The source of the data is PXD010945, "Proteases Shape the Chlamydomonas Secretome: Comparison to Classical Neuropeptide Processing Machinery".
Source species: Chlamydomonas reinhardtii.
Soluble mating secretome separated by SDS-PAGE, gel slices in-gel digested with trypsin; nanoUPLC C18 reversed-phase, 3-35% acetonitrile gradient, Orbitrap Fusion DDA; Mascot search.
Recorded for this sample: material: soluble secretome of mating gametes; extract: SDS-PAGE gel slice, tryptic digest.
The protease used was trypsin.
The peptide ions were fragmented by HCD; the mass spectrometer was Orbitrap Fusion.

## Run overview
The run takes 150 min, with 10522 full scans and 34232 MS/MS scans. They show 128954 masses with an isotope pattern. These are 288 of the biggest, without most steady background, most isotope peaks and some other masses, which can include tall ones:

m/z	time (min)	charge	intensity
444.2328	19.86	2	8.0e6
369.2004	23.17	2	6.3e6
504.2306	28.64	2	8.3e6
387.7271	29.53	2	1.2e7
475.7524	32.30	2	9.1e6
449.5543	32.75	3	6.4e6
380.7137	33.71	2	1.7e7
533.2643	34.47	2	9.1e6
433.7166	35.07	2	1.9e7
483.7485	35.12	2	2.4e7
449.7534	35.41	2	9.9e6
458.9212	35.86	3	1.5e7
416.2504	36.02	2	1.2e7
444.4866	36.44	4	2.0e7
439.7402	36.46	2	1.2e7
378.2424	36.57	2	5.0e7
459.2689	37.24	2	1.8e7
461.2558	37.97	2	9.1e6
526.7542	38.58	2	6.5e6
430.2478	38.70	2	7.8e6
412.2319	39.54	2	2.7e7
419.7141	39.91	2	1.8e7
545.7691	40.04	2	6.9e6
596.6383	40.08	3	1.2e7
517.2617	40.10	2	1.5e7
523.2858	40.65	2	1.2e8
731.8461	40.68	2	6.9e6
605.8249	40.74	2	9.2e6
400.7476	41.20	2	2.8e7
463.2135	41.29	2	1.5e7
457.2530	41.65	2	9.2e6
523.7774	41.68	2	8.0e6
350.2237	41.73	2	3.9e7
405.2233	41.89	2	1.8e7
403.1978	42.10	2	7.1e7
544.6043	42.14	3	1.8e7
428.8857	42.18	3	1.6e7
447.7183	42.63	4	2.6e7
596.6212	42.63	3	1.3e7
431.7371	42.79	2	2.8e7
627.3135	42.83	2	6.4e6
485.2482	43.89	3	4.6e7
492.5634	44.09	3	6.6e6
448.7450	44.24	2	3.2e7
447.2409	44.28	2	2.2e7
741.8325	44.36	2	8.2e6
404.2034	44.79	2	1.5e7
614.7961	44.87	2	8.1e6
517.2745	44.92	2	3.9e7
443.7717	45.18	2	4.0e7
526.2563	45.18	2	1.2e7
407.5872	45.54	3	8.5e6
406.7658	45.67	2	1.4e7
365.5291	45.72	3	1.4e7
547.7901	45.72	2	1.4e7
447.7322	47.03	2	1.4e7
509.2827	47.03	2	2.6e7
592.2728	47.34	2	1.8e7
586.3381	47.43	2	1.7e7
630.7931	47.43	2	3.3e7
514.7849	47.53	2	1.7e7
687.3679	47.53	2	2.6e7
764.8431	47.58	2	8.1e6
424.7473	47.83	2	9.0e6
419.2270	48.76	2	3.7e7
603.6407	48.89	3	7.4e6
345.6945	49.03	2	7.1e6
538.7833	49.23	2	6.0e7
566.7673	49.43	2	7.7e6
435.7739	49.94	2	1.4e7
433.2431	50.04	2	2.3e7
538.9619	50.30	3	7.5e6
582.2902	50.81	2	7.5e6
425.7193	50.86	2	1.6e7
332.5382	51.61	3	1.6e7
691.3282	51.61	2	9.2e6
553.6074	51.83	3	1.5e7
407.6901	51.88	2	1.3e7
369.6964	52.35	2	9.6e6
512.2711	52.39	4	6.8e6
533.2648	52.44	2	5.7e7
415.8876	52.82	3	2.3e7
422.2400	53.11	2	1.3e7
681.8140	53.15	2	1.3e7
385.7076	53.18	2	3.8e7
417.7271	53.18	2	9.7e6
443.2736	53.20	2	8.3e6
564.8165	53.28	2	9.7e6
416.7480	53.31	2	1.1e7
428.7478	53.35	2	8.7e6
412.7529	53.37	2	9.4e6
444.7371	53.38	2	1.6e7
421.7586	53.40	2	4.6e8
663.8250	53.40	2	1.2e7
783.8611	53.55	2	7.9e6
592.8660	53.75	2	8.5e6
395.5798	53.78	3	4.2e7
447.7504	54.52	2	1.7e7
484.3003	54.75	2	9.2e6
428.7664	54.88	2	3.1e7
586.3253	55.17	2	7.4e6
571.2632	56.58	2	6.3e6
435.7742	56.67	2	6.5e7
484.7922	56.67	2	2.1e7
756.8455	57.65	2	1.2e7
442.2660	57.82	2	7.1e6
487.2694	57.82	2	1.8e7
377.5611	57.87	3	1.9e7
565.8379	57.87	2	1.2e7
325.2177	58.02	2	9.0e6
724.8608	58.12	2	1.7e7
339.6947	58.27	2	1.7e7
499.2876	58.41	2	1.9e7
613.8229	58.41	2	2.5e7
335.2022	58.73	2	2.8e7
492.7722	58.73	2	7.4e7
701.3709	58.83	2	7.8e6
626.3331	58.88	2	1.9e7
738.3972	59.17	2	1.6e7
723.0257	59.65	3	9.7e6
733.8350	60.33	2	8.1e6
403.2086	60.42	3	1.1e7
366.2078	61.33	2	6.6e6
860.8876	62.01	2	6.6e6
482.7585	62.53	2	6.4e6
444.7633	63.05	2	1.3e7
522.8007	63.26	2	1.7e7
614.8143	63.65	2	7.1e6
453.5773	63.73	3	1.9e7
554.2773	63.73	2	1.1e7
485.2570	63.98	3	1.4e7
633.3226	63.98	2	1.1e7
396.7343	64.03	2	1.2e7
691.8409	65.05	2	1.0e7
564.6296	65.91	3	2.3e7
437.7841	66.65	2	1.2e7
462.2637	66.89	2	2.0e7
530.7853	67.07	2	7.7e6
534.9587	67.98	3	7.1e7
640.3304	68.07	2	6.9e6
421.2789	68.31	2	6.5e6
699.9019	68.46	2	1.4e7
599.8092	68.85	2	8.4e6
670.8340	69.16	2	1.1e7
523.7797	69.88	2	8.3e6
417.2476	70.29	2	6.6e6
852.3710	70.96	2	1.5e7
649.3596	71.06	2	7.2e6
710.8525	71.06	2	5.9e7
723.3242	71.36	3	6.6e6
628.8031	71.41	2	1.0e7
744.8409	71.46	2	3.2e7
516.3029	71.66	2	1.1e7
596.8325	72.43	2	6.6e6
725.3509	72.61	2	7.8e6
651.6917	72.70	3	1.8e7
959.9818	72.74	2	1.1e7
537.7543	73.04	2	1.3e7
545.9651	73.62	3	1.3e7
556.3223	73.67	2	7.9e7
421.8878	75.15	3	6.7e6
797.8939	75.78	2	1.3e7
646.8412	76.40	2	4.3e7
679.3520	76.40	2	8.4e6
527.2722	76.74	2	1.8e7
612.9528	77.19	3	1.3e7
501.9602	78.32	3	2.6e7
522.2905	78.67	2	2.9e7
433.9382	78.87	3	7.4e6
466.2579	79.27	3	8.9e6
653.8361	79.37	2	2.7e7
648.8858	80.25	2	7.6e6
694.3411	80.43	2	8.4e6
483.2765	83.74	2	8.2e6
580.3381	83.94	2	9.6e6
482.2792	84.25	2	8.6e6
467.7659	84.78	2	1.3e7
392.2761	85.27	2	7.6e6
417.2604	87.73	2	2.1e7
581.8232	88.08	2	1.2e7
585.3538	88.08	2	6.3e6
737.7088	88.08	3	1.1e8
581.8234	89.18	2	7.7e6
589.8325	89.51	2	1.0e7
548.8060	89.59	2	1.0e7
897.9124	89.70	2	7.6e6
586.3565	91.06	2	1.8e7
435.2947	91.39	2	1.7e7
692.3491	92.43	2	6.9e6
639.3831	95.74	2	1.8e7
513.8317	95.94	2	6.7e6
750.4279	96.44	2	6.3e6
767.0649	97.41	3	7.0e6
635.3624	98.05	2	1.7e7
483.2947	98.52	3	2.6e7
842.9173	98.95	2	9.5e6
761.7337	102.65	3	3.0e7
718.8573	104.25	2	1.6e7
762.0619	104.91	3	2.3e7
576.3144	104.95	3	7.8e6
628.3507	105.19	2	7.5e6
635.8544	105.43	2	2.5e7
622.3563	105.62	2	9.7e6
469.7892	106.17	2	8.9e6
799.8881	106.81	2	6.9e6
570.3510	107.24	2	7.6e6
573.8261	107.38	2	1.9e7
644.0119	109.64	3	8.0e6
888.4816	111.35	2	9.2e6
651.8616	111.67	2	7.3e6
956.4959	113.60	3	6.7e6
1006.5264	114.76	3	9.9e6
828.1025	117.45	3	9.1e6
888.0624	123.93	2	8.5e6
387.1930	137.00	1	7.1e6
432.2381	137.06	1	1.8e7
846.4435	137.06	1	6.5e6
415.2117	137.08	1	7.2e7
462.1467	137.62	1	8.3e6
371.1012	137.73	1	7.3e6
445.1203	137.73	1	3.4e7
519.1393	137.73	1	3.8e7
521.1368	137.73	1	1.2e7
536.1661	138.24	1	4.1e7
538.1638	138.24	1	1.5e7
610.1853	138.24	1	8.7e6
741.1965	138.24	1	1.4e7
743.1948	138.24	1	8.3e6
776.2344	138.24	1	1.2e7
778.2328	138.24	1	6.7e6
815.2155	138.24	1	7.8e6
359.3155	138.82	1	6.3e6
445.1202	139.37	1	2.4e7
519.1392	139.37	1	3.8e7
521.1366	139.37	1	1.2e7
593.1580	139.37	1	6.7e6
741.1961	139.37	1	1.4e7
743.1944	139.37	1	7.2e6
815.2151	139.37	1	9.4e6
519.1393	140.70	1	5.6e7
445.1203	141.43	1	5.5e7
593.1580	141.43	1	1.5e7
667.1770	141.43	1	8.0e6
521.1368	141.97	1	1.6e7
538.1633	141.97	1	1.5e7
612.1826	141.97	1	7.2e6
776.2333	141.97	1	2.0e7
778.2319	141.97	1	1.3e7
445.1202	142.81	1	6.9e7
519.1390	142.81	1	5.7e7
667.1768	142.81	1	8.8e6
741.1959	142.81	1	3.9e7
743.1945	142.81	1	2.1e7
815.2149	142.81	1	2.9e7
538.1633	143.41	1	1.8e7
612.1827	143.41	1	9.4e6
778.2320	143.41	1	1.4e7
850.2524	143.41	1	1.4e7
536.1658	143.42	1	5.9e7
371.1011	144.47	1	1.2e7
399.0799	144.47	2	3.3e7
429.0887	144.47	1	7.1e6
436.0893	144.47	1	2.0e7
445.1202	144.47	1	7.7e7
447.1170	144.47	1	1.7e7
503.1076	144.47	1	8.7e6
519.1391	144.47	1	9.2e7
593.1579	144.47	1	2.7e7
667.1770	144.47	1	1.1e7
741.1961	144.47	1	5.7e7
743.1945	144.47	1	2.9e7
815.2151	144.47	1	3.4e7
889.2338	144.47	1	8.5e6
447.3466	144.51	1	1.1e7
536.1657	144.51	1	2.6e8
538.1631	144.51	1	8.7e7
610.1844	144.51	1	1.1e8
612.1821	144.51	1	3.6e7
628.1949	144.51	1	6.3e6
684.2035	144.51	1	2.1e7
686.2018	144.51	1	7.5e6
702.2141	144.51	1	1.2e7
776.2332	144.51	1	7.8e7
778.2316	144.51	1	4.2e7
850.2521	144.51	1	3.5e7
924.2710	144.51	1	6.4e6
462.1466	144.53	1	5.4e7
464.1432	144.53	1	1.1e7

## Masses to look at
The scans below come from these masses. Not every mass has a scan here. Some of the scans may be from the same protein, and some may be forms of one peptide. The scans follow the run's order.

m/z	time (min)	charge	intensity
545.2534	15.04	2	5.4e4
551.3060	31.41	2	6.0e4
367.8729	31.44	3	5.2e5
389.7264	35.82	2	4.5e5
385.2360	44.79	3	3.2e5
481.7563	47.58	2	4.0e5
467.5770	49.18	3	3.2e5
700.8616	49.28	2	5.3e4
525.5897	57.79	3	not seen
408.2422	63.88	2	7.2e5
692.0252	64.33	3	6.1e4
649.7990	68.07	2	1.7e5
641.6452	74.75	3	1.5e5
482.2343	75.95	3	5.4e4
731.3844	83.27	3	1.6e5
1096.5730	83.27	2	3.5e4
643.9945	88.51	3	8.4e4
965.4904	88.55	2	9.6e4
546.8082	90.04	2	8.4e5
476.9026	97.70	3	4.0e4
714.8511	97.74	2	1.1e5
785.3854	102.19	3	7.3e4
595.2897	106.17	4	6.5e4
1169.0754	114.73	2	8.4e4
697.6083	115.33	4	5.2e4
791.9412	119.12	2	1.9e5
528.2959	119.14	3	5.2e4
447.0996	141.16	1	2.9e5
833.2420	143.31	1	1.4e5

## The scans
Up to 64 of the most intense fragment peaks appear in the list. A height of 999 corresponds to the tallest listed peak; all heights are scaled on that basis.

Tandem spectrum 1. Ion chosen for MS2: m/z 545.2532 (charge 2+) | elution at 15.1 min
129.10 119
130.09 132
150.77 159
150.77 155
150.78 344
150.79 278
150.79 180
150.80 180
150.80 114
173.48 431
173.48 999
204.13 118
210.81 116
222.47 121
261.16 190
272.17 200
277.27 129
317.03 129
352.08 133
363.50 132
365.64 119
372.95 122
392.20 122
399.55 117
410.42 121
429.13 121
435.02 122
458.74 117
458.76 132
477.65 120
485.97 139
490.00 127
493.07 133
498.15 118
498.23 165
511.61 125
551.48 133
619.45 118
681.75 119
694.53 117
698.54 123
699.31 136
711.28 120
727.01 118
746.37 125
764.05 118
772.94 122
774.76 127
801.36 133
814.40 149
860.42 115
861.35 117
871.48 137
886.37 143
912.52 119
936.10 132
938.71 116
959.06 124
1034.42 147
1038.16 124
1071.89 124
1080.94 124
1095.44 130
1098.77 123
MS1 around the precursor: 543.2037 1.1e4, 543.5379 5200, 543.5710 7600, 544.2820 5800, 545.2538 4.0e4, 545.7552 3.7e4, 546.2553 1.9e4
Peptide call: RPEDEAMGGK
Chance of being right: 0.90
Source protein: ATP phosphoribosyltransferase (CHLRE_09g410650v5, A0A2K3DFM2)
Ions assigned:
261.16  y3
498.23  b4
886.37  b8
130.09  y1-NH3
392.20  y4
129.10  y1-H2O
204.13  y2

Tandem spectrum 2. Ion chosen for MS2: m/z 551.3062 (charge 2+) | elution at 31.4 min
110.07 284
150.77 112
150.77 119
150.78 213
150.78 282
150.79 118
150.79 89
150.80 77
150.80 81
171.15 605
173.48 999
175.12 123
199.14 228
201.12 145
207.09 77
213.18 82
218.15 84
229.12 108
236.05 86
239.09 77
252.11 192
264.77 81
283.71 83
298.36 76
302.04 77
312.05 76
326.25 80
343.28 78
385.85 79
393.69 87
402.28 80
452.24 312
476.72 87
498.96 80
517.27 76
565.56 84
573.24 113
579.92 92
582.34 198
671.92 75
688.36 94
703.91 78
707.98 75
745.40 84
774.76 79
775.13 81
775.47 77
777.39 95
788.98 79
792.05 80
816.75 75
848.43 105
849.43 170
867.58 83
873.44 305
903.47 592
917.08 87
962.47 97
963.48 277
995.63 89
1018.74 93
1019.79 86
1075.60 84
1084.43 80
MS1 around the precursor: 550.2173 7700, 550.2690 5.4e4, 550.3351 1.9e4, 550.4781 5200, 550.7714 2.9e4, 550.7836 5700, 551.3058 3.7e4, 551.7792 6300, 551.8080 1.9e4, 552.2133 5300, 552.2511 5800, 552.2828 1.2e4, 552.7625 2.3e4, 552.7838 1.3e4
Peptide call: VVTGYHNIAK
Chance of being right: 0.90
Source protein: ATP phosphoribosyltransferase (CHLRE_09g410650v5, A0A2K3DFM2)
Ions assigned:
171.15  a2
903.47  y8
452.24  y8++
110.07  imm H
199.14  b2
582.34  y5
201.12  y2-NH3
745.40  y6
218.15  y2

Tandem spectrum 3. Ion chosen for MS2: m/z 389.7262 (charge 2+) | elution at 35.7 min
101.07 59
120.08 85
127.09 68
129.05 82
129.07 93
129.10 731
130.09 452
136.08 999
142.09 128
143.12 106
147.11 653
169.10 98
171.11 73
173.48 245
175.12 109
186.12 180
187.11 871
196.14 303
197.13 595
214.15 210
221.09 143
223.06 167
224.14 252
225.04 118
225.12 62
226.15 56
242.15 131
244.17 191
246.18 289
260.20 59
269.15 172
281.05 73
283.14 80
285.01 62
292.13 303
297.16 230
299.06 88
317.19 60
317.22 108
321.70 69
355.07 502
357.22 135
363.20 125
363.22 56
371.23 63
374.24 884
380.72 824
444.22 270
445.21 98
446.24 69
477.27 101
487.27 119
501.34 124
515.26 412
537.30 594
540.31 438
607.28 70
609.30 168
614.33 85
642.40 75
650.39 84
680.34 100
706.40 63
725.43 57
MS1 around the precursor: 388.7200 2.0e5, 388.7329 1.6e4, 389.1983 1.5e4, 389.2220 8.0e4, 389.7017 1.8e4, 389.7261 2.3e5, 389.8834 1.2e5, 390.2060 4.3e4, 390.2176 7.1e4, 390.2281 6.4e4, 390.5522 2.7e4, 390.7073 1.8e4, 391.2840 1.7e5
Peptide call: QLYGAVK
Chance of being right: 0.99
Source protein: ATP phosphoribosyltransferase (CHLRE_09g410650v5, A0A2K3DFM2)
Ions assigned:
136.08  imm Y
374.24  y4
380.72  p-H2O++
129.10  y1-H2O
147.11  y1
537.30  y5
130.09  y1-NH3
515.26  b5-H2O
292.13  internal-YGA
246.18  y2
444.22  b4-H2O
224.14  b2-H2O
214.15  a2
269.15  y5++
221.09  internal-YG
242.15  b2
317.22  y3
143.12  internal-AV-CO
445.21  b4-NH3
129.07  internal-GA
614.33  b6-H2O
650.39  y6
171.11  internal-AV
225.12  b2-NH3
101.07  a1

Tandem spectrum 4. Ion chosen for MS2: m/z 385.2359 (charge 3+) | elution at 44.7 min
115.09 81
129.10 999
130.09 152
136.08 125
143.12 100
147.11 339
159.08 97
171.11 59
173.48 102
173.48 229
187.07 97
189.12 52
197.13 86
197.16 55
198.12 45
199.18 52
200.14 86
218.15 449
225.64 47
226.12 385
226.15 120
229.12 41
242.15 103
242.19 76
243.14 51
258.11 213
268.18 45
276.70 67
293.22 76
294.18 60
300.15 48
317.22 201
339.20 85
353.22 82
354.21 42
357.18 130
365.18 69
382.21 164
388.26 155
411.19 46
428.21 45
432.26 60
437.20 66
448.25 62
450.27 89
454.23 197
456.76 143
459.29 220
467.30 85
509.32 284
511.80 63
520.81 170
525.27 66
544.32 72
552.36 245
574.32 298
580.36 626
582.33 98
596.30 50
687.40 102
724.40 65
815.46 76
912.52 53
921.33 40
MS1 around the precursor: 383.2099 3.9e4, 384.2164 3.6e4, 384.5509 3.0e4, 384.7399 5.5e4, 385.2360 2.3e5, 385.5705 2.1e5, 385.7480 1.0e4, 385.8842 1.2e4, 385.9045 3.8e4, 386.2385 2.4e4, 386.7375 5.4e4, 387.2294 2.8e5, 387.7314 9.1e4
Peptide call: LKPQIDAAVAK
Chance of being right: 0.99
Source protein: Dienelactone hydrolase domain-containing protein (CHLRE_16g679800v5, A0A2K3CV50)
Ions assigned:
129.10  y1-H2O
218.15  y2
147.11  y1
574.32  y6
459.29  y5
258.11  internal-DAA
317.22  y3
454.23  internal-PQID
520.81  y10++
388.26  y4
130.09  y1-NH3
456.76  y9++
357.18  internal-QID
242.15  internal-AAV
687.40  y7
450.27  b4-NH3
200.14  y2-H2O
467.30  b4
339.20  b6-H2O++
815.46  y8
242.19  b2
525.27  internal-PQIDA
511.80  y10-H2O++
448.25  y9-NH3++
912.52  y9
596.30  internal-PQIDAA
300.15  internal-IDA
225.64  b4-NH3++
428.21  internal-QIDA
354.21  internal-KPQ

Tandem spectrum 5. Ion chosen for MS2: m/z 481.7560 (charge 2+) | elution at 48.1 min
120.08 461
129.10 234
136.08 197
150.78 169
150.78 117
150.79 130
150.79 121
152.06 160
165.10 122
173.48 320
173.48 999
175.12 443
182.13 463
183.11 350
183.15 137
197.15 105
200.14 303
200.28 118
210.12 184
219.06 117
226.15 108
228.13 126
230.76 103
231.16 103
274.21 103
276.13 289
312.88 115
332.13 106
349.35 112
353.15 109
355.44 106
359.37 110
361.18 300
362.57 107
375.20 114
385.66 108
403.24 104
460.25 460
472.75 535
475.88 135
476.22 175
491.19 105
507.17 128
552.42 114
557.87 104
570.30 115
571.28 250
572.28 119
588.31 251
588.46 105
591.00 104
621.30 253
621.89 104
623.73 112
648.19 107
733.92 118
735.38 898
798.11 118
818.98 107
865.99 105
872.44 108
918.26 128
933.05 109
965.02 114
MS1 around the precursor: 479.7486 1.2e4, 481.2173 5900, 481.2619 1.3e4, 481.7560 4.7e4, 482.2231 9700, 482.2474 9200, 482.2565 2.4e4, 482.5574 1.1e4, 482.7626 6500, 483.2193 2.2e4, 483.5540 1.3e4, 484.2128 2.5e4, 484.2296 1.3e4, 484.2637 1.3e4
Peptide call: QVFQVADR
Chance of being right: 0.99
Source protein: Dienelactone hydrolase domain-containing protein (CHLRE_16g679800v5, A0A2K3CV50)
Ions assigned:
735.38  y6
472.75  p-H2O++
120.08  imm F
460.25  y4
175.12  y1
200.14  a2
361.18  y3
588.31  y5
571.28  y5-NH3
210.12  b2-H2O
228.13  b2
570.30  y5-H2O
375.20  b3

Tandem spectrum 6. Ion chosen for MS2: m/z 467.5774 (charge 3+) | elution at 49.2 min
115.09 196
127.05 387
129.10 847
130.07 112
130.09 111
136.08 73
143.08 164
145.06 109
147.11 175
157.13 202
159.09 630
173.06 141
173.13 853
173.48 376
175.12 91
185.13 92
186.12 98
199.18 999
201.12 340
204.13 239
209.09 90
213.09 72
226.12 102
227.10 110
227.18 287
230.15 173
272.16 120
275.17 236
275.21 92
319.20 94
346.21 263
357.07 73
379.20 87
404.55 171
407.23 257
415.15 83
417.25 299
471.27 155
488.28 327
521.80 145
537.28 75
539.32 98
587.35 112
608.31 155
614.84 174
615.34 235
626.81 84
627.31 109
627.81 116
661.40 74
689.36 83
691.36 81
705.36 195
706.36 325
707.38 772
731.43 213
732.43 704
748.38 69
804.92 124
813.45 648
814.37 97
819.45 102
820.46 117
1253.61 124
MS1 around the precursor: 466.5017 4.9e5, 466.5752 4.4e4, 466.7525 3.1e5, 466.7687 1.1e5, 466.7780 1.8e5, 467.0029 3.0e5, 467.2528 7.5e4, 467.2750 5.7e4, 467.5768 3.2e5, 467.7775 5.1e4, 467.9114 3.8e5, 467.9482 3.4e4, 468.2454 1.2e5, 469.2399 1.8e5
Peptide call: GDWTKPEVAAAAGK
Chance of being right: 0.99
Source protein: Dienelactone hydrolase domain-containing protein (CHLRE_16g679800v5, A0A2K3CV50)
Ions assigned:
129.10  y1-H2O
813.45  y9
159.09  imm W
488.28  y6
417.25  y5
346.21  y4
407.23  y9++
204.13  y2
275.17  y3
615.34  y12++ isotope
147.11  y1
614.84  y12++
471.27  y10++
521.80  y11++
173.06  b2
627.81  b13++
587.35  y7
130.09  y1-NH3
145.06  a2
186.12  y2-H2O
814.37  b7

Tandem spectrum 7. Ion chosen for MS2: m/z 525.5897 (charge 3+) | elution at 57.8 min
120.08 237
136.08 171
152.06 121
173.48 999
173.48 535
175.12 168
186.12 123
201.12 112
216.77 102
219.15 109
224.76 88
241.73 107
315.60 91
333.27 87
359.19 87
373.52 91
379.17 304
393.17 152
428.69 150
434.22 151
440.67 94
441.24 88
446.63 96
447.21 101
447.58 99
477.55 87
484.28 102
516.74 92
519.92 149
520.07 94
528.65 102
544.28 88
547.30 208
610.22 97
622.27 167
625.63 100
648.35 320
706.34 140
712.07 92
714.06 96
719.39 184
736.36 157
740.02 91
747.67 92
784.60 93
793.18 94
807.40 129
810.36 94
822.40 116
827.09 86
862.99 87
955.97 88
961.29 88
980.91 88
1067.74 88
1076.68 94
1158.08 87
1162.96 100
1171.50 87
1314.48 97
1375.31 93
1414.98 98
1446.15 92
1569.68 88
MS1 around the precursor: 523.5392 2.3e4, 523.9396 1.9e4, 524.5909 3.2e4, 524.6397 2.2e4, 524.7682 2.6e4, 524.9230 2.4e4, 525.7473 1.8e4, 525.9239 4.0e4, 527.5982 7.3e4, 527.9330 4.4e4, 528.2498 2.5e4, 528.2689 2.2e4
Peptide call: AEHHFYAATIC[+57.0215]VR
Chance of being right: 0.99
Source protein: ATP phosphoribosyltransferase (CHLRE_09g410650v5, A0A2K3DFM2)
Ions assigned:
648.35  y5
120.08  imm F
547.30  y4
719.39  y6
136.08  imm Y
175.12  y1
622.27  b5
393.17  b6++
434.22  y3
428.69  b7++

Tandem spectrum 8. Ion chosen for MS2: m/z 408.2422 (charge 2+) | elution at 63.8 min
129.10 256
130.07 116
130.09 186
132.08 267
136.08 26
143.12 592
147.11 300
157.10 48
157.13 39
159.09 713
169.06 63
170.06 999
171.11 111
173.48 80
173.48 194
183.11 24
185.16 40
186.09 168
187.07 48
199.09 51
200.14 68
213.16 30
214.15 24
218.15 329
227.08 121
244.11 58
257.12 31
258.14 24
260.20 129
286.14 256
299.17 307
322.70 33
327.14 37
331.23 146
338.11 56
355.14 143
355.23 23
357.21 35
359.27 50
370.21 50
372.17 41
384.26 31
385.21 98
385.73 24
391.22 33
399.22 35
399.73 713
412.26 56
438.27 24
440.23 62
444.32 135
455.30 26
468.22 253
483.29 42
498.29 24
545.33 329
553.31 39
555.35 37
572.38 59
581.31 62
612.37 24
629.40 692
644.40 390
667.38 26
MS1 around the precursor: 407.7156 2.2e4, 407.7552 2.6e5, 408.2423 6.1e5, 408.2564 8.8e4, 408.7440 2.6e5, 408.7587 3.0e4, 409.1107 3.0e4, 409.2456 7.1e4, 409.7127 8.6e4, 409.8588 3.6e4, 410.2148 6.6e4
Peptide call: WGQLLAK
Chance of being right: 0.99
Source protein: ATP phosphoribosyltransferase (CHLRE_09g410650v5, A0A2K3DFM2)
Ions assigned:
159.09  imm W
399.73  p-NH3++
629.40  y6
218.15  y2
299.17  internal-GQL
147.11  y1
129.10  y1-H2O
468.22  b4-NH3
130.09  y1-NH3
186.09  internal-GQ
331.23  y3
355.14  b3-NH3
444.32  y4
200.14  y2-H2O
581.31  b5-NH3
572.38  y5
244.11  b2
412.26  internal-GQLL
372.17  b3
555.35  y5-NH3
612.37  y6-NH3
355.23  internal-QLL

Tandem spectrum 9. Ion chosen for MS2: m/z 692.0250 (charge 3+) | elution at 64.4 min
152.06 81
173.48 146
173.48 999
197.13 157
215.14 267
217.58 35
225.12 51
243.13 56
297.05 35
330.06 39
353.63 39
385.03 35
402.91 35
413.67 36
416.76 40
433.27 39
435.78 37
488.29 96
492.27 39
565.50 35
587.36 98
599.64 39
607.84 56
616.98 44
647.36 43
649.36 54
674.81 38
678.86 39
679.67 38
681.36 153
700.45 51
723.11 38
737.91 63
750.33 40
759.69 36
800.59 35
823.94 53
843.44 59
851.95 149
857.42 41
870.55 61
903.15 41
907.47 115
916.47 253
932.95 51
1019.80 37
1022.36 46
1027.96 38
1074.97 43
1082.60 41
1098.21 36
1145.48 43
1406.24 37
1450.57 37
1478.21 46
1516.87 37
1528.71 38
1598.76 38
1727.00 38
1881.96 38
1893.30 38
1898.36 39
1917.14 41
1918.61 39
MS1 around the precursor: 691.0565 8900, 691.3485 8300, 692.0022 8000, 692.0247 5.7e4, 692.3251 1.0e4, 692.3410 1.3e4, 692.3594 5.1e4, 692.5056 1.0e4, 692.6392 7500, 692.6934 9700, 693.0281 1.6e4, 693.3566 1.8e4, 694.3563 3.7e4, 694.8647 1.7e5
Peptide call: EIEGGNIM[+15.9949]ESQGILVANRK
Chance of being right: 0.99
Source protein: ATP phosphoribosyltransferase (CHLRE_09g410650v5, A0A2K3DFM2)
Ions assigned:
215.14  a2
916.47  y17++
681.36  y12++
851.95  y16++
907.47  y17-H2O++
587.36  y5
488.29  y4
737.91  y13++
870.55  y8
843.44  y16-NH3++
243.13  b2
607.84  y11++
649.36  y12-CH4SO++
225.12  b2-H2O
700.45  y6
435.78  y8++

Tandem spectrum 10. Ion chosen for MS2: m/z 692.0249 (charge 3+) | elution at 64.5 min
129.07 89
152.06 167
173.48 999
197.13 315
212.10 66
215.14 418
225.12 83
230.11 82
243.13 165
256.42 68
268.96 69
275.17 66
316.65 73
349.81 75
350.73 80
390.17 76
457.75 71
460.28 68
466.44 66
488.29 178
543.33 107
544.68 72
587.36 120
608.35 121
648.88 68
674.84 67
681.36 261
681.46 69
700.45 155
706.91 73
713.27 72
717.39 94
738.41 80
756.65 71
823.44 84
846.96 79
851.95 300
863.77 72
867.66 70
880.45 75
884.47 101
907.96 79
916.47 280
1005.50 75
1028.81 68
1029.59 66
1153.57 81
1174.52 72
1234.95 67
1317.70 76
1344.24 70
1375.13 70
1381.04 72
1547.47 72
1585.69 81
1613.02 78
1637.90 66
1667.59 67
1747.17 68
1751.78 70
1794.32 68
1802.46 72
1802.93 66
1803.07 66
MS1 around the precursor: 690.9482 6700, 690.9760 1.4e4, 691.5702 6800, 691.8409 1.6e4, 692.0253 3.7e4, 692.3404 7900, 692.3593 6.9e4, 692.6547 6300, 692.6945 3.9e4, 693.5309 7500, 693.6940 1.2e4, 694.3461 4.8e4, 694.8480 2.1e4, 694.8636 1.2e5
The same precursor as scan 9 and at about the same time. Shared peaks include that scan's b2, y4, y5, y6, y12++, y16++ and y17++.
Peptide call: EIEGGNIM[+15.9949]ESQGILVANRK
Chance of being right: 0.90
Source protein: ATP phosphoribosyltransferase (CHLRE_09g410650v5, A0A2K3DFM2)
Ions assigned:
215.14  a2
851.95  y16++
916.47  y17++
681.36  y12++
488.29  y4
243.13  b2
700.45  y6
587.36  y5
543.33  y10++
884.47  y17-CH4SO++
823.44  y15++
225.12  b2-H2O
350.73  y6++
907.96  y17-NH3++
390.17  internal-IM[+15.9949]E

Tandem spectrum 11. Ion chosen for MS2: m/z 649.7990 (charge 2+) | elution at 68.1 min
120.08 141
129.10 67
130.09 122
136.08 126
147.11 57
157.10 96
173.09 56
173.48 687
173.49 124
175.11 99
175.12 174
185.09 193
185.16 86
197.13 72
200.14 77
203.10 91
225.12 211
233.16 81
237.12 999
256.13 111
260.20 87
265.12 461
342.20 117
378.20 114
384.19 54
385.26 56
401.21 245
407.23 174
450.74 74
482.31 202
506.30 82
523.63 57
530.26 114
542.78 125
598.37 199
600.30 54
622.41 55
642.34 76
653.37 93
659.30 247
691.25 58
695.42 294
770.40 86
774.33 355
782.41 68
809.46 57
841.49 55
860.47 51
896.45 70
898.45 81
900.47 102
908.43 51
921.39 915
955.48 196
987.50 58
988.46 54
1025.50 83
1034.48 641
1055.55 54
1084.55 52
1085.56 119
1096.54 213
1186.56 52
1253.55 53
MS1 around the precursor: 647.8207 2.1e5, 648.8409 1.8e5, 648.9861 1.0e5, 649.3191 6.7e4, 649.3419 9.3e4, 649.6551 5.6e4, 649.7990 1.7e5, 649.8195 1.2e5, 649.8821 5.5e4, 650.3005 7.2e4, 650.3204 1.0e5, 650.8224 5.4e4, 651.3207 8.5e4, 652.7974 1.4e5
Peptide call: TYIFDEEPER
Chance of being right: 0.99
Source protein: ATP phosphoribosyltransferase (CHLRE_09g410650v5, A0A2K3DFM2)
Ions assigned:
237.12  a2
921.39  y7
1034.48  y8
265.12  b2
774.33  y6
659.30  y5
401.21  y3
175.12  y1
120.08  imm F
136.08  imm Y
530.26  y4
378.20  b3
384.19  y3-NH3

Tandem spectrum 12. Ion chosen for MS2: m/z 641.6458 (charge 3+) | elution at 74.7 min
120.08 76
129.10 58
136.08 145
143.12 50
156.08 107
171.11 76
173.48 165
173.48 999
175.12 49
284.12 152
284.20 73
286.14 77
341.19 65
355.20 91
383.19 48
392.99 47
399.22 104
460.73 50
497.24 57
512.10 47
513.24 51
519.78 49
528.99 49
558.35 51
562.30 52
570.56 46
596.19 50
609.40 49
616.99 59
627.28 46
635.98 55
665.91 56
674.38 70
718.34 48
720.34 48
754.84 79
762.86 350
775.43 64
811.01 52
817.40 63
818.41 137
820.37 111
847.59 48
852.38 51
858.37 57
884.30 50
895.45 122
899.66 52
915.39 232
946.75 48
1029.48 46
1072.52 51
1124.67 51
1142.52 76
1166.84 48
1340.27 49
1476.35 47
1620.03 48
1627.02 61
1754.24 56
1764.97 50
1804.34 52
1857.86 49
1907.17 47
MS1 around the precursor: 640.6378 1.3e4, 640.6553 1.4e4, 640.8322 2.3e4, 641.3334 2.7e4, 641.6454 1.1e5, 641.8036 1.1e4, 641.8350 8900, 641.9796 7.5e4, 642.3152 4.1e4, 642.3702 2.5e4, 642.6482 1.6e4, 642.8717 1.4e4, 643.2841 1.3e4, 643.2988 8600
Peptide call: LGLDPADVNIGGSSNGN[+0.9840]GKH
Chance of being right: 0.95
Source protein: ATP phosphoribosyltransferase (CHLRE_09g410650v5, A0A2K3DFM2)
Ions assigned:
762.86  y16++
915.39  y10
284.12  internal-DPA
895.45  b9
820.37  y17++
156.08  y1
399.22  b4
286.14  internal-GLD
1142.52  y12
171.11  b2
284.20  b3
341.19  y3
858.37  y9
497.24  internal-PADVN
635.98  p-NH3+++
513.24  y5
143.12  a2
383.19  internal-GLDP
627.28  y6

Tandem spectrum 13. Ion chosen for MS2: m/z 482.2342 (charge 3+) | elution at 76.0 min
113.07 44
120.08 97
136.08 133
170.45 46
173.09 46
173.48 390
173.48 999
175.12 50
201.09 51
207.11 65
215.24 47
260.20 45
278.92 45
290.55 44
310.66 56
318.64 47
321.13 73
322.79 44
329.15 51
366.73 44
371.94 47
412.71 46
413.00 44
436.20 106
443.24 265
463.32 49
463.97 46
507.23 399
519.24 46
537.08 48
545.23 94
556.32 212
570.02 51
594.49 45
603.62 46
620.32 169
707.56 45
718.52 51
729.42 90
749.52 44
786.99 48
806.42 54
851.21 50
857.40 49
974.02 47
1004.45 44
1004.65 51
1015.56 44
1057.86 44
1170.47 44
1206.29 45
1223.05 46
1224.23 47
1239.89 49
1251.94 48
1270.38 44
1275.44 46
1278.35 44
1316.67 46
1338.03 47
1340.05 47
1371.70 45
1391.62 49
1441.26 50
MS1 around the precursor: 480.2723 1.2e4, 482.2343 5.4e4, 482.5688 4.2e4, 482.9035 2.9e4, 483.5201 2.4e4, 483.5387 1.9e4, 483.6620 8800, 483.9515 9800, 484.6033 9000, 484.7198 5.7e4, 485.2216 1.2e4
Peptide call: AEQFYSVIANM[+15.9949]R
Chance of being right: 0.99
Source protein: ATP phosphoribosyltransferase (CHLRE_09g410650v5, A0A2K3DFM2)
Ions assigned:
507.23  y4
443.24  y4-CH4SO
556.32  y5-CH4SO
620.32  y5
136.08  imm Y
436.20  y3
120.08  imm F
310.66  y5++
806.42  y7
201.09  b2
329.15  b3
175.12  y1
173.09  a2

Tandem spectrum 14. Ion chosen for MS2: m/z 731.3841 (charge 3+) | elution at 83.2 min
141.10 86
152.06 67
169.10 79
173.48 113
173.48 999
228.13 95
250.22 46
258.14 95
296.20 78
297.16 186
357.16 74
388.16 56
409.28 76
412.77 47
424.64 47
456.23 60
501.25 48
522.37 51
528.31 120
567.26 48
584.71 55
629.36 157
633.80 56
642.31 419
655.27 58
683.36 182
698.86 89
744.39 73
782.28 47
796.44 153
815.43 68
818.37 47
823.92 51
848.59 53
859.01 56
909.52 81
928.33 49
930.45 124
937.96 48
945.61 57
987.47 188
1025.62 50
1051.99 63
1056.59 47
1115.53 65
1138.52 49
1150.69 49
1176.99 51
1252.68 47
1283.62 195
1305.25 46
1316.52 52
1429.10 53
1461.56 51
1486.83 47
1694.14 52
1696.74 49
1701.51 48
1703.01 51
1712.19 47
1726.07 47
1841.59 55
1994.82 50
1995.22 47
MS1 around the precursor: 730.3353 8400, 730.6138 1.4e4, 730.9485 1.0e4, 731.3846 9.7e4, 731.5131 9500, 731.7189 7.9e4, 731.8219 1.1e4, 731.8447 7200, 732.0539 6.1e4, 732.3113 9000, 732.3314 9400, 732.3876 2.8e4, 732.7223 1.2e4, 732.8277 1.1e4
Peptide call: VQC[+57.0215]PVVLLPAQGDADTGPVQK
Chance of being right: 0.99
Source protein: Dienelactone hydrolase domain-containing protein (CHLRE_16g679800v5, A0A2K3CV50)
Ions assigned:
642.31  y13++
1283.62  y13
987.47  y10
297.16  internal-PAQ
683.36  b6
629.36  y6
796.44  b7
930.45  y9
528.31  y5
228.13  b2
258.14  y2-NH3
698.86  y14++
909.52  b8
296.20  internal-PVV
409.28  internal-PVVL
357.16  internal-C[+57.0215]PV
744.39  y7
815.43  y8
1115.53  y11
456.23  internal-C[+57.0215]PVV
633.80  y13-NH3++
388.16  b3
522.37  internal-PVVLL
567.26  b5-NH3

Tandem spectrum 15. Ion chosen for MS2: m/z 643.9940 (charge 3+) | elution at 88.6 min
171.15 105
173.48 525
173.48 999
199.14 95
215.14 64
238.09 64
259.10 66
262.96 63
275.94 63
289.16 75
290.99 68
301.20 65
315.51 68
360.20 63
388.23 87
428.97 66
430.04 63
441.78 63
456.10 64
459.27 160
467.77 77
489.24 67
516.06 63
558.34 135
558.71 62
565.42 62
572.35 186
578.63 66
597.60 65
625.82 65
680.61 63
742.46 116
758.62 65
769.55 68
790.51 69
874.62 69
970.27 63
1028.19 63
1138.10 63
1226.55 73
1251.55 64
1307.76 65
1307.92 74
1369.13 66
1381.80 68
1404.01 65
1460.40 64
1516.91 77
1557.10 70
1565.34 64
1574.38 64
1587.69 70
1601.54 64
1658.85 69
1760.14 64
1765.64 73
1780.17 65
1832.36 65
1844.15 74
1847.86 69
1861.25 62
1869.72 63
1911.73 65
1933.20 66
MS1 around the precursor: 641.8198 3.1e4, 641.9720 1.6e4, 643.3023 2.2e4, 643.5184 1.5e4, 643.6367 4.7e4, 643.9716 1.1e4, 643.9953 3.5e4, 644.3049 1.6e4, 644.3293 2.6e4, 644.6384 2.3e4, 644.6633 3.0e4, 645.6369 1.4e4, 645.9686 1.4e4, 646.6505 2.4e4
Peptide call: EIEGGNIMESQGILVANR
Chance of being right: 0.90
Source protein: ATP phosphoribosyltransferase (CHLRE_09g410650v5, A0A2K3DFM2)
Ions assigned:
572.35  y5
459.27  y4
742.46  y7
289.16  y2
215.14  a2
360.20  y3

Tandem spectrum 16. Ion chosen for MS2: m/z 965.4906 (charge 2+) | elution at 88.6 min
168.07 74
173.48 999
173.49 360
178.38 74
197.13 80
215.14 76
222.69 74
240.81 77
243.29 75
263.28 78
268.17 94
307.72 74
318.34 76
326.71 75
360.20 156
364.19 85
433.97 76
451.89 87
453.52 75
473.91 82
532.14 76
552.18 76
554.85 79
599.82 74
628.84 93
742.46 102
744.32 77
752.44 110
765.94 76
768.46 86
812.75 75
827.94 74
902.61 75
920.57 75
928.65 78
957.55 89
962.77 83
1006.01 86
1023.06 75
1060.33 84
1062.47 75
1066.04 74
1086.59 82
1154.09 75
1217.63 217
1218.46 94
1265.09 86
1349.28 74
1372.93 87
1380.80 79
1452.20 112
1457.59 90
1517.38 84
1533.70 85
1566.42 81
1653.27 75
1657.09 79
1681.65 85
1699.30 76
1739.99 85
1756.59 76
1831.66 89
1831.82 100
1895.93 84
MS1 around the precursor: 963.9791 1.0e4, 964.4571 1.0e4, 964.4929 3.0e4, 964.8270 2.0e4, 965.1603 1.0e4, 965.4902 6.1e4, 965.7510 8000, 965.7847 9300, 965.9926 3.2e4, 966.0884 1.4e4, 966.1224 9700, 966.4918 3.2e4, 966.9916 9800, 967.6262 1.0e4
Peptide call: EIEGGNIMESQGILVANR
Chance of being right: 0.90
Source protein: ATP phosphoribosyltransferase (CHLRE_09g410650v5, A0A2K3DFM2)
Ions assigned:
1217.63  y11
360.20  y3
742.46  y7
957.55  y9
1086.59  y10
215.14  a2

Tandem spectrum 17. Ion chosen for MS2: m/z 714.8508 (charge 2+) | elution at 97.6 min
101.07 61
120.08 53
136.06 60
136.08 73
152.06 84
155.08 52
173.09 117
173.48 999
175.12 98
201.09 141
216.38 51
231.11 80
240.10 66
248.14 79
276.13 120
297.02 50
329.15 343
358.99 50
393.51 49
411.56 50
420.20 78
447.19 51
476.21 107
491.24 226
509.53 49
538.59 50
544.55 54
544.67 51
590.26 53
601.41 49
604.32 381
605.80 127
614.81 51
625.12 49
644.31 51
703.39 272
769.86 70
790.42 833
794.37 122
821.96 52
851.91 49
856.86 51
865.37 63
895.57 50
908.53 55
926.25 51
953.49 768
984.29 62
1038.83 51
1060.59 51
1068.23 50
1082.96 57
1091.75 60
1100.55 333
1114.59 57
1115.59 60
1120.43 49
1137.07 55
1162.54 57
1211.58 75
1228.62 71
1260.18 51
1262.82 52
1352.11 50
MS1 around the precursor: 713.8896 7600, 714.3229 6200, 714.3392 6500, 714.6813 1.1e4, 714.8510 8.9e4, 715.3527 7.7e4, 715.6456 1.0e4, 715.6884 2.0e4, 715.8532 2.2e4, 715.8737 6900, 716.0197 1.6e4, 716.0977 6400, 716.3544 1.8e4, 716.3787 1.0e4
Against scan 13, this peptide measures about 15.99 Da lighter. Shared peaks include that scan's b2, b3 and y1. Shifted by that mass: scan 13's y3 to 420.20, y4 to 491.24, y5 to 604.32, y7 to 790.42.
Peptide call: AEQFYSVIANMR
Chance of being right: 0.99
Source protein: ATP phosphoribosyltransferase (CHLRE_09g410650v5, A0A2K3DFM2)
Ions assigned:
790.42  y7
953.49  y8
604.32  y5
329.15  b3
1100.55  y9
703.39  y6
491.24  y4
201.09  b2
605.80  y10-H2O++
276.13  internal-QF
173.09  a2
476.21  b4
175.12  y1
248.14  internal-QF-CO
420.20  y3
1211.58  y10-NH3
136.08  imm Y
1228.62  y10
101.07  imm Q
120.08  imm F
614.81  y10++

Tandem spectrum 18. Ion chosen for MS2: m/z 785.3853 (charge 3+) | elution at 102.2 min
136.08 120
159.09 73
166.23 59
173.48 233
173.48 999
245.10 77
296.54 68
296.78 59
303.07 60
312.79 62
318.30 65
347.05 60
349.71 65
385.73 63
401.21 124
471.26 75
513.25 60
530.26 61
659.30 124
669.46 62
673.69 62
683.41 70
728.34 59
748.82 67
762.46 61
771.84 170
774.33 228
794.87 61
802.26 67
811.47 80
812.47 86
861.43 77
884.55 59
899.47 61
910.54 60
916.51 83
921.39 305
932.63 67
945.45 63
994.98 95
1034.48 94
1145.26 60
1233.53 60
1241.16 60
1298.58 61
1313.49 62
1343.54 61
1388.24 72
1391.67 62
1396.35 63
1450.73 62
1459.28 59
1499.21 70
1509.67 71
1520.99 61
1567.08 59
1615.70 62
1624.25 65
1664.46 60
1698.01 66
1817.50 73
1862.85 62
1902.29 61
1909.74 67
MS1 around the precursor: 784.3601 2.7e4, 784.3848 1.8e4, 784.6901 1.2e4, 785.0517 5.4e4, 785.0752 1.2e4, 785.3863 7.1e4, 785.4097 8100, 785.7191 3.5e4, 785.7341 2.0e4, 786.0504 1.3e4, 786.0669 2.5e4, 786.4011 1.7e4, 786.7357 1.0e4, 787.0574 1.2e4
Peptide call: LGGSGVLVQPM[+15.9949]TYIFDEEPER at M+1
Chance of being right: 0.98
Source protein: ATP phosphoribosyltransferase (CHLRE_09g410650v5, A0A2K3DFM2)
Ions assigned:
921.39  y7
774.33  y6
771.84  y12++
659.30  y5
401.21  y3
136.08  imm Y
1034.48  y8
812.47  b9 isotope
811.47  b9
471.26  b6
683.41  b8
1298.58  y10
530.26  y4
728.34  y19+++

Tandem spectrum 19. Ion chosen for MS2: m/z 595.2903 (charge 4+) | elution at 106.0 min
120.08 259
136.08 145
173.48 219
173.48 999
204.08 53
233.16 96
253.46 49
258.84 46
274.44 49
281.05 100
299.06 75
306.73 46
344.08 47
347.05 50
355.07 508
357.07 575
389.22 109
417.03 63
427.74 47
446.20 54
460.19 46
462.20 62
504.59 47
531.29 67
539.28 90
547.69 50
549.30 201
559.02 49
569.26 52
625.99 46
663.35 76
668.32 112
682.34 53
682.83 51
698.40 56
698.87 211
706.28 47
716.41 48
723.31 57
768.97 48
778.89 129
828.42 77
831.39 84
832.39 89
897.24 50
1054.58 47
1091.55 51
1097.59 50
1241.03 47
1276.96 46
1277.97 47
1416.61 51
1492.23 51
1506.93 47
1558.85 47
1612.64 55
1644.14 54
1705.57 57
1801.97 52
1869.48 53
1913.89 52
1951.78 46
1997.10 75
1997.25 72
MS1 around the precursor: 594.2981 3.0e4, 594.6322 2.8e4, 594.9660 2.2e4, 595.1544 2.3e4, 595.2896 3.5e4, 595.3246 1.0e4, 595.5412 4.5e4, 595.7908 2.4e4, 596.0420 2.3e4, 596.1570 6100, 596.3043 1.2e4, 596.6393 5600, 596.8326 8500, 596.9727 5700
Peptide call: FADAGFNVC[+57.0215]AIDPFHGKPWTK
Chance of being right: 0.90
Source protein: Dienelactone hydrolase domain-containing protein (CHLRE_16g679800v5, A0A2K3CV50)
Ions assigned:
120.08  imm F
698.87  y12++
549.30  y9++
778.89  y13++
828.42  y14++
663.35  y11++
531.29  y4
462.20  b5
723.31  b7
698.40  y6-H2O
682.34  y18+++
1097.59  y9
716.41  y6
706.28  b7-NH3
460.19  internal-C[+57.0215]AID

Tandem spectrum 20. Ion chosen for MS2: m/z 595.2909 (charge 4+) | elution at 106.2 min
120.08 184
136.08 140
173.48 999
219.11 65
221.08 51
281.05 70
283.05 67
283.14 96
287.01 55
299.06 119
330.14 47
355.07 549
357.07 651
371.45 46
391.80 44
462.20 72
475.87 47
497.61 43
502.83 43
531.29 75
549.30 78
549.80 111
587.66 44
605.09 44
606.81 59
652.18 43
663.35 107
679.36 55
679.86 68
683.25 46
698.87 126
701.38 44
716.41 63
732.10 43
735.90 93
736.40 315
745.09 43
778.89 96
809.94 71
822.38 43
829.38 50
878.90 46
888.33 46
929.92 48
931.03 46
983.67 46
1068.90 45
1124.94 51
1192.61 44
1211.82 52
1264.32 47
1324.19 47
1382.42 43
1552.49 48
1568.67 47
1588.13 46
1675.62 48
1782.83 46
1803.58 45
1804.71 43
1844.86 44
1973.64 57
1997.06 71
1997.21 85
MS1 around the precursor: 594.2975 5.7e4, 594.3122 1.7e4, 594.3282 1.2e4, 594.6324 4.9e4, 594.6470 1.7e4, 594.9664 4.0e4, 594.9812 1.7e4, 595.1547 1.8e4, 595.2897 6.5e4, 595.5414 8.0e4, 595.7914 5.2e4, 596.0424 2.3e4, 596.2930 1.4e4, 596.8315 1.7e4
The same precursor as scan 19 and at about the same time. Recurring here: that scan's b5, y4, y6, y9++, y11++, y12++ and y13++.
Peptide call: FADAGFNVC[+57.0215]AIDPFHGKPWTK
Chance of being right: 0.90
Source protein: Dienelactone hydrolase domain-containing protein (CHLRE_16g679800v5, A0A2K3CV50)
Ions assigned:
120.08  imm F
698.87  y12++
663.35  y11++
778.89  y13++
549.30  y9++
531.29  y4
462.20  b5
219.11  b2
716.41  y6
606.81  y10++
822.38  b8

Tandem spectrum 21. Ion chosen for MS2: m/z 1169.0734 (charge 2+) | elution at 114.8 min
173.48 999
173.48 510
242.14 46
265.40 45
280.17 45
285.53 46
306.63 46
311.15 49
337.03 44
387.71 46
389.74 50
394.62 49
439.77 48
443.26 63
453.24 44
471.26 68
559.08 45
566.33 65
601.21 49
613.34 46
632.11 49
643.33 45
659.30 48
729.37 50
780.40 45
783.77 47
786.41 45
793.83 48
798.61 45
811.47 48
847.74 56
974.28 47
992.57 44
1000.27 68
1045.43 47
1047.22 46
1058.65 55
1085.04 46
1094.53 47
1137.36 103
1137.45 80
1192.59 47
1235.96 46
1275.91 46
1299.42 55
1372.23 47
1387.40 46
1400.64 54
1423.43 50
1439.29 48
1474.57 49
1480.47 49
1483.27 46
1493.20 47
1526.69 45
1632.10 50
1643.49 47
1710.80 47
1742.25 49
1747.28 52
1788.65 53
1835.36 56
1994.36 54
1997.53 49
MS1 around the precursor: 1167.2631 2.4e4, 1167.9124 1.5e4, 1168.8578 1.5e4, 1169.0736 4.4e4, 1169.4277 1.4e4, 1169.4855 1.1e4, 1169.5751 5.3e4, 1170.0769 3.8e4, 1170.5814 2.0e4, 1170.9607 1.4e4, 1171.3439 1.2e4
Peptide call: LGGSGVLVQPMTYIFDEEPER
Chance of being right: 0.60
Source protein: ATP phosphoribosyltransferase (CHLRE_09g410650v5, A0A2K3DFM2), if the peptide is right
Ions assigned:
471.26  b6
566.33  b7-H2O
443.26  a6
659.30  y5
811.47  b9
1526.69  y12
453.24  b6-H2O

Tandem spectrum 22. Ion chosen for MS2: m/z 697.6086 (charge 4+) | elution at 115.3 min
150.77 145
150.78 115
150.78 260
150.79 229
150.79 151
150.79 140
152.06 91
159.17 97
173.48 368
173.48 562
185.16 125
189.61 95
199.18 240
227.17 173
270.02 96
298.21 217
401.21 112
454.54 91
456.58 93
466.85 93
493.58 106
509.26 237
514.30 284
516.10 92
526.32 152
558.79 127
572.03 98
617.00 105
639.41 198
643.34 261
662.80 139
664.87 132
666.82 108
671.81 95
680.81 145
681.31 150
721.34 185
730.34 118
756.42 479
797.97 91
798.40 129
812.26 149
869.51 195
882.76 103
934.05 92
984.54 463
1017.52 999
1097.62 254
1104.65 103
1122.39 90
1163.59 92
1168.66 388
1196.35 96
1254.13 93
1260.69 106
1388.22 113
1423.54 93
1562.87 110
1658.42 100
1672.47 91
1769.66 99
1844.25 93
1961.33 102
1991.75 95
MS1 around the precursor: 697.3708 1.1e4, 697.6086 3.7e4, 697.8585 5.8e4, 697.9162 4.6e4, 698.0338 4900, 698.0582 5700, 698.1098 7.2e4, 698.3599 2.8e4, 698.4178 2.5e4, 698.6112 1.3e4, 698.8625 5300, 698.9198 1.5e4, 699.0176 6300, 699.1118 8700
Peptide call: AGSTDVYHSGSGALGVVIVPDIFGFGHK
Chance of being right: 0.60
Source protein: Dienelactone hydrolase domain-containing protein (CHLRE_16g679800v5, A0A2K3CV50), if the peptide is right
Ions assigned:
1017.52  y9
509.26  y9++
721.34  b16-H2O++
681.31  b15++ isotope
680.81  b15++
664.87  y12++
558.79  y10++
730.34  b16++
671.81  b15-H2O++

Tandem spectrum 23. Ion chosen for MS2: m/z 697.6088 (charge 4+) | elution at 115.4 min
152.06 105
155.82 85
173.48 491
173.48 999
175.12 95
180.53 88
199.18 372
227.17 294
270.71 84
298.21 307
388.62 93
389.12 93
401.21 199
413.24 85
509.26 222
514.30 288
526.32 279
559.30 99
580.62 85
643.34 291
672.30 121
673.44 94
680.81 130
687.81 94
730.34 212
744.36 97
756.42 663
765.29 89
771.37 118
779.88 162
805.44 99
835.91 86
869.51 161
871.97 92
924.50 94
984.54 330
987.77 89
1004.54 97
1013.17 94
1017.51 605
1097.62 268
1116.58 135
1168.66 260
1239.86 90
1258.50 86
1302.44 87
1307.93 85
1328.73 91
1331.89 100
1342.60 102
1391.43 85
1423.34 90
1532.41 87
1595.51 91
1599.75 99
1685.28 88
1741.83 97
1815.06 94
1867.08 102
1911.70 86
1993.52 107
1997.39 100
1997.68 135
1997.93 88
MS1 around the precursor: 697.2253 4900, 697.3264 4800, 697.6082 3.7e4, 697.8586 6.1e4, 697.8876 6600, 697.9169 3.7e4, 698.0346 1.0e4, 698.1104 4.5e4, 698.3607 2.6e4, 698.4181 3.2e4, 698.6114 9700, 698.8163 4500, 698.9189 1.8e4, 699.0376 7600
Peptide call: AGSTDVYHSGSGALGVVIVPDIFGFGHK
Chance of being right: 0.60
Source protein: Dienelactone hydrolase domain-containing protein (CHLRE_16g679800v5, A0A2K3CV50), if the peptide is right
Ions assigned:
1017.51  y9
509.26  y9++
730.34  b16++
779.88  b17++
1116.58  y10
680.81  b15++
1342.60  b15-H2O
805.44  y7
1328.73  y12

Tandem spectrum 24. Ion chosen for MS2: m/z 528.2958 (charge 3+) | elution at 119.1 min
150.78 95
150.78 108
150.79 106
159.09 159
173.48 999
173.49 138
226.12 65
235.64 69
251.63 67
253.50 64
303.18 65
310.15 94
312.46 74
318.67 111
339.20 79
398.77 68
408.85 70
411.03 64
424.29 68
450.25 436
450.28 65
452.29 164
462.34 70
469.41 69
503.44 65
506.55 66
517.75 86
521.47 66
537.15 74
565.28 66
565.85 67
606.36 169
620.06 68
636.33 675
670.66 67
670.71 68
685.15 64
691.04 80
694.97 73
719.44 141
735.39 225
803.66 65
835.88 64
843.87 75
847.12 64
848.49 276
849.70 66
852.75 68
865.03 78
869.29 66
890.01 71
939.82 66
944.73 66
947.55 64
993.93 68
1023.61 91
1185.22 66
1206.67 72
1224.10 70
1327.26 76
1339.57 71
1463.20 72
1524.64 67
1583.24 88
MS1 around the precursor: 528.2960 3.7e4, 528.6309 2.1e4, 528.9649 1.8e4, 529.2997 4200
Peptide call: IPQIPGLEVWFQR
Chance of being right: 0.99
Source protein: ATP phosphoribosyltransferase (CHLRE_09g410650v5, A0A2K3DFM2)
Ions assigned:
636.33  y4
450.25  y3
848.49  b8
735.39  y5
606.36  b6
452.29  b4
159.09  imm W
719.44  b7
318.67  y4++
310.15  y4-NH3++
339.20  b3
424.29  a4
303.18  y2
947.55  b9

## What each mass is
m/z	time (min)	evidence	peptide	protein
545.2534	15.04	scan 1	RPEDEAMGGK	ATP phosphoribosyltransferase (A0A2K3DFM2)
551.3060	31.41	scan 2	VVTGYHNIAK	ATP phosphoribosyltransferase (A0A2K3DFM2)
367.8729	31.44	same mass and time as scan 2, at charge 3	VVTGYHNIAK	ATP phosphoribosyltransferase (A0A2K3DFM2)
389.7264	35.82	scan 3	QLYGAVK	ATP phosphoribosyltransferase (A0A2K3DFM2)
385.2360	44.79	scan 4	LKPQIDAAVAK	Dienelactone hydrolase domain-containing protein (A0A2K3CV50)
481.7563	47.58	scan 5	QVFQVADR	Dienelactone hydrolase domain-containing protein (A0A2K3CV50)
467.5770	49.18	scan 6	GDWTKPEVAAAAGK	Dienelactone hydrolase domain-containing protein (A0A2K3CV50)
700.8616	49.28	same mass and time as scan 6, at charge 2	GDWTKPEVAAAAGK	Dienelactone hydrolase domain-containing protein (A0A2K3CV50)
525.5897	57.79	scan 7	AEHHFYAATIC[+57.0215]VR	ATP phosphoribosyltransferase (A0A2K3DFM2)
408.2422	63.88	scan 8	WGQLLAK	ATP phosphoribosyltransferase (A0A2K3DFM2)
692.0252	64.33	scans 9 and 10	EIEGGNIM[+15.9949]ESQGILVANRK	ATP phosphoribosyltransferase (A0A2K3DFM2)
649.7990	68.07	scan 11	TYIFDEEPER	ATP phosphoribosyltransferase (A0A2K3DFM2)
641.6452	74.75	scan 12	LGLDPADVNIGGSSNGN[+0.9840]GKH	ATP phosphoribosyltransferase (A0A2K3DFM2)
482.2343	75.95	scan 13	AEQFYSVIANM[+15.9949]R	ATP phosphoribosyltransferase (A0A2K3DFM2)
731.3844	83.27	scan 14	VQC[+57.0215]PVVLLPAQGDADTGPVQK	Dienelactone hydrolase domain-containing protein (A0A2K3CV50)
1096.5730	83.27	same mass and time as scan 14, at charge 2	VQC[+57.0215]PVVLLPAQGDADTGPVQK	Dienelactone hydrolase domain-containing protein (A0A2K3CV50)
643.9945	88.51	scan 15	EIEGGNIMESQGILVANR	ATP phosphoribosyltransferase (A0A2K3DFM2)
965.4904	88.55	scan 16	EIEGGNIMESQGILVANR	ATP phosphoribosyltransferase (A0A2K3DFM2)
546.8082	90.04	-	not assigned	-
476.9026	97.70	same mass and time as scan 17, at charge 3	AEQFYSVIANMR	ATP phosphoribosyltransferase (A0A2K3DFM2)
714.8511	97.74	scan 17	AEQFYSVIANMR	ATP phosphoribosyltransferase (A0A2K3DFM2)
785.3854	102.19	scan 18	LGGSGVLVQPM[+15.9949]TYIFDEEPER at M+1	ATP phosphoribosyltransferase (A0A2K3DFM2)
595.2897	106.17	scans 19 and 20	FADAGFNVC[+57.0215]AIDPFHGKPWTK	Dienelactone hydrolase domain-containing protein (A0A2K3CV50)
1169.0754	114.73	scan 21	LGGSGVLVQPMTYIFDEEPER (uncertain)	ATP phosphoribosyltransferase (A0A2K3DFM2), if the peptide is right
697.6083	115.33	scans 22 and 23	AGSTDVYHSGSGALGVVIVPDIFGFGHK (uncertain)	Dienelactone hydrolase domain-containing protein (A0A2K3CV50), if the peptide is right
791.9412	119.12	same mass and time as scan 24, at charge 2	IPQIPGLEVWFQR	ATP phosphoribosyltransferase (A0A2K3DFM2)
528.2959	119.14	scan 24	IPQIPGLEVWFQR	ATP phosphoribosyltransferase (A0A2K3DFM2)
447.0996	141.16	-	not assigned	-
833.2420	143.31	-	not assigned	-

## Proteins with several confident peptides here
- Scans 1, 2, 3, 7, 8, 9, 10, 11, 12, 13, 15, 16, 17, 18 and 24: 12 peptides of ATP phosphoribosyltransferase (CHLRE_09g410650v5, A0A2K3DFM2). These scans cover residues 43-52, 117-129, 209-218, 267-285, 310-321, 358-370, 373-379 and 384-431 of its 431 residues. Scan 21 may belong here too.
- Scans 4, 5, 6, 14, 19 and 20: 5 peptides of Dienelactone hydrolase domain-containing protein (CHLRE_16g679800v5, A0A2K3CV50). These scans cover residues 55-83, 107-117, 169-189 and 217-230 of its 246 residues. Scans 22 and 23 may belong here too.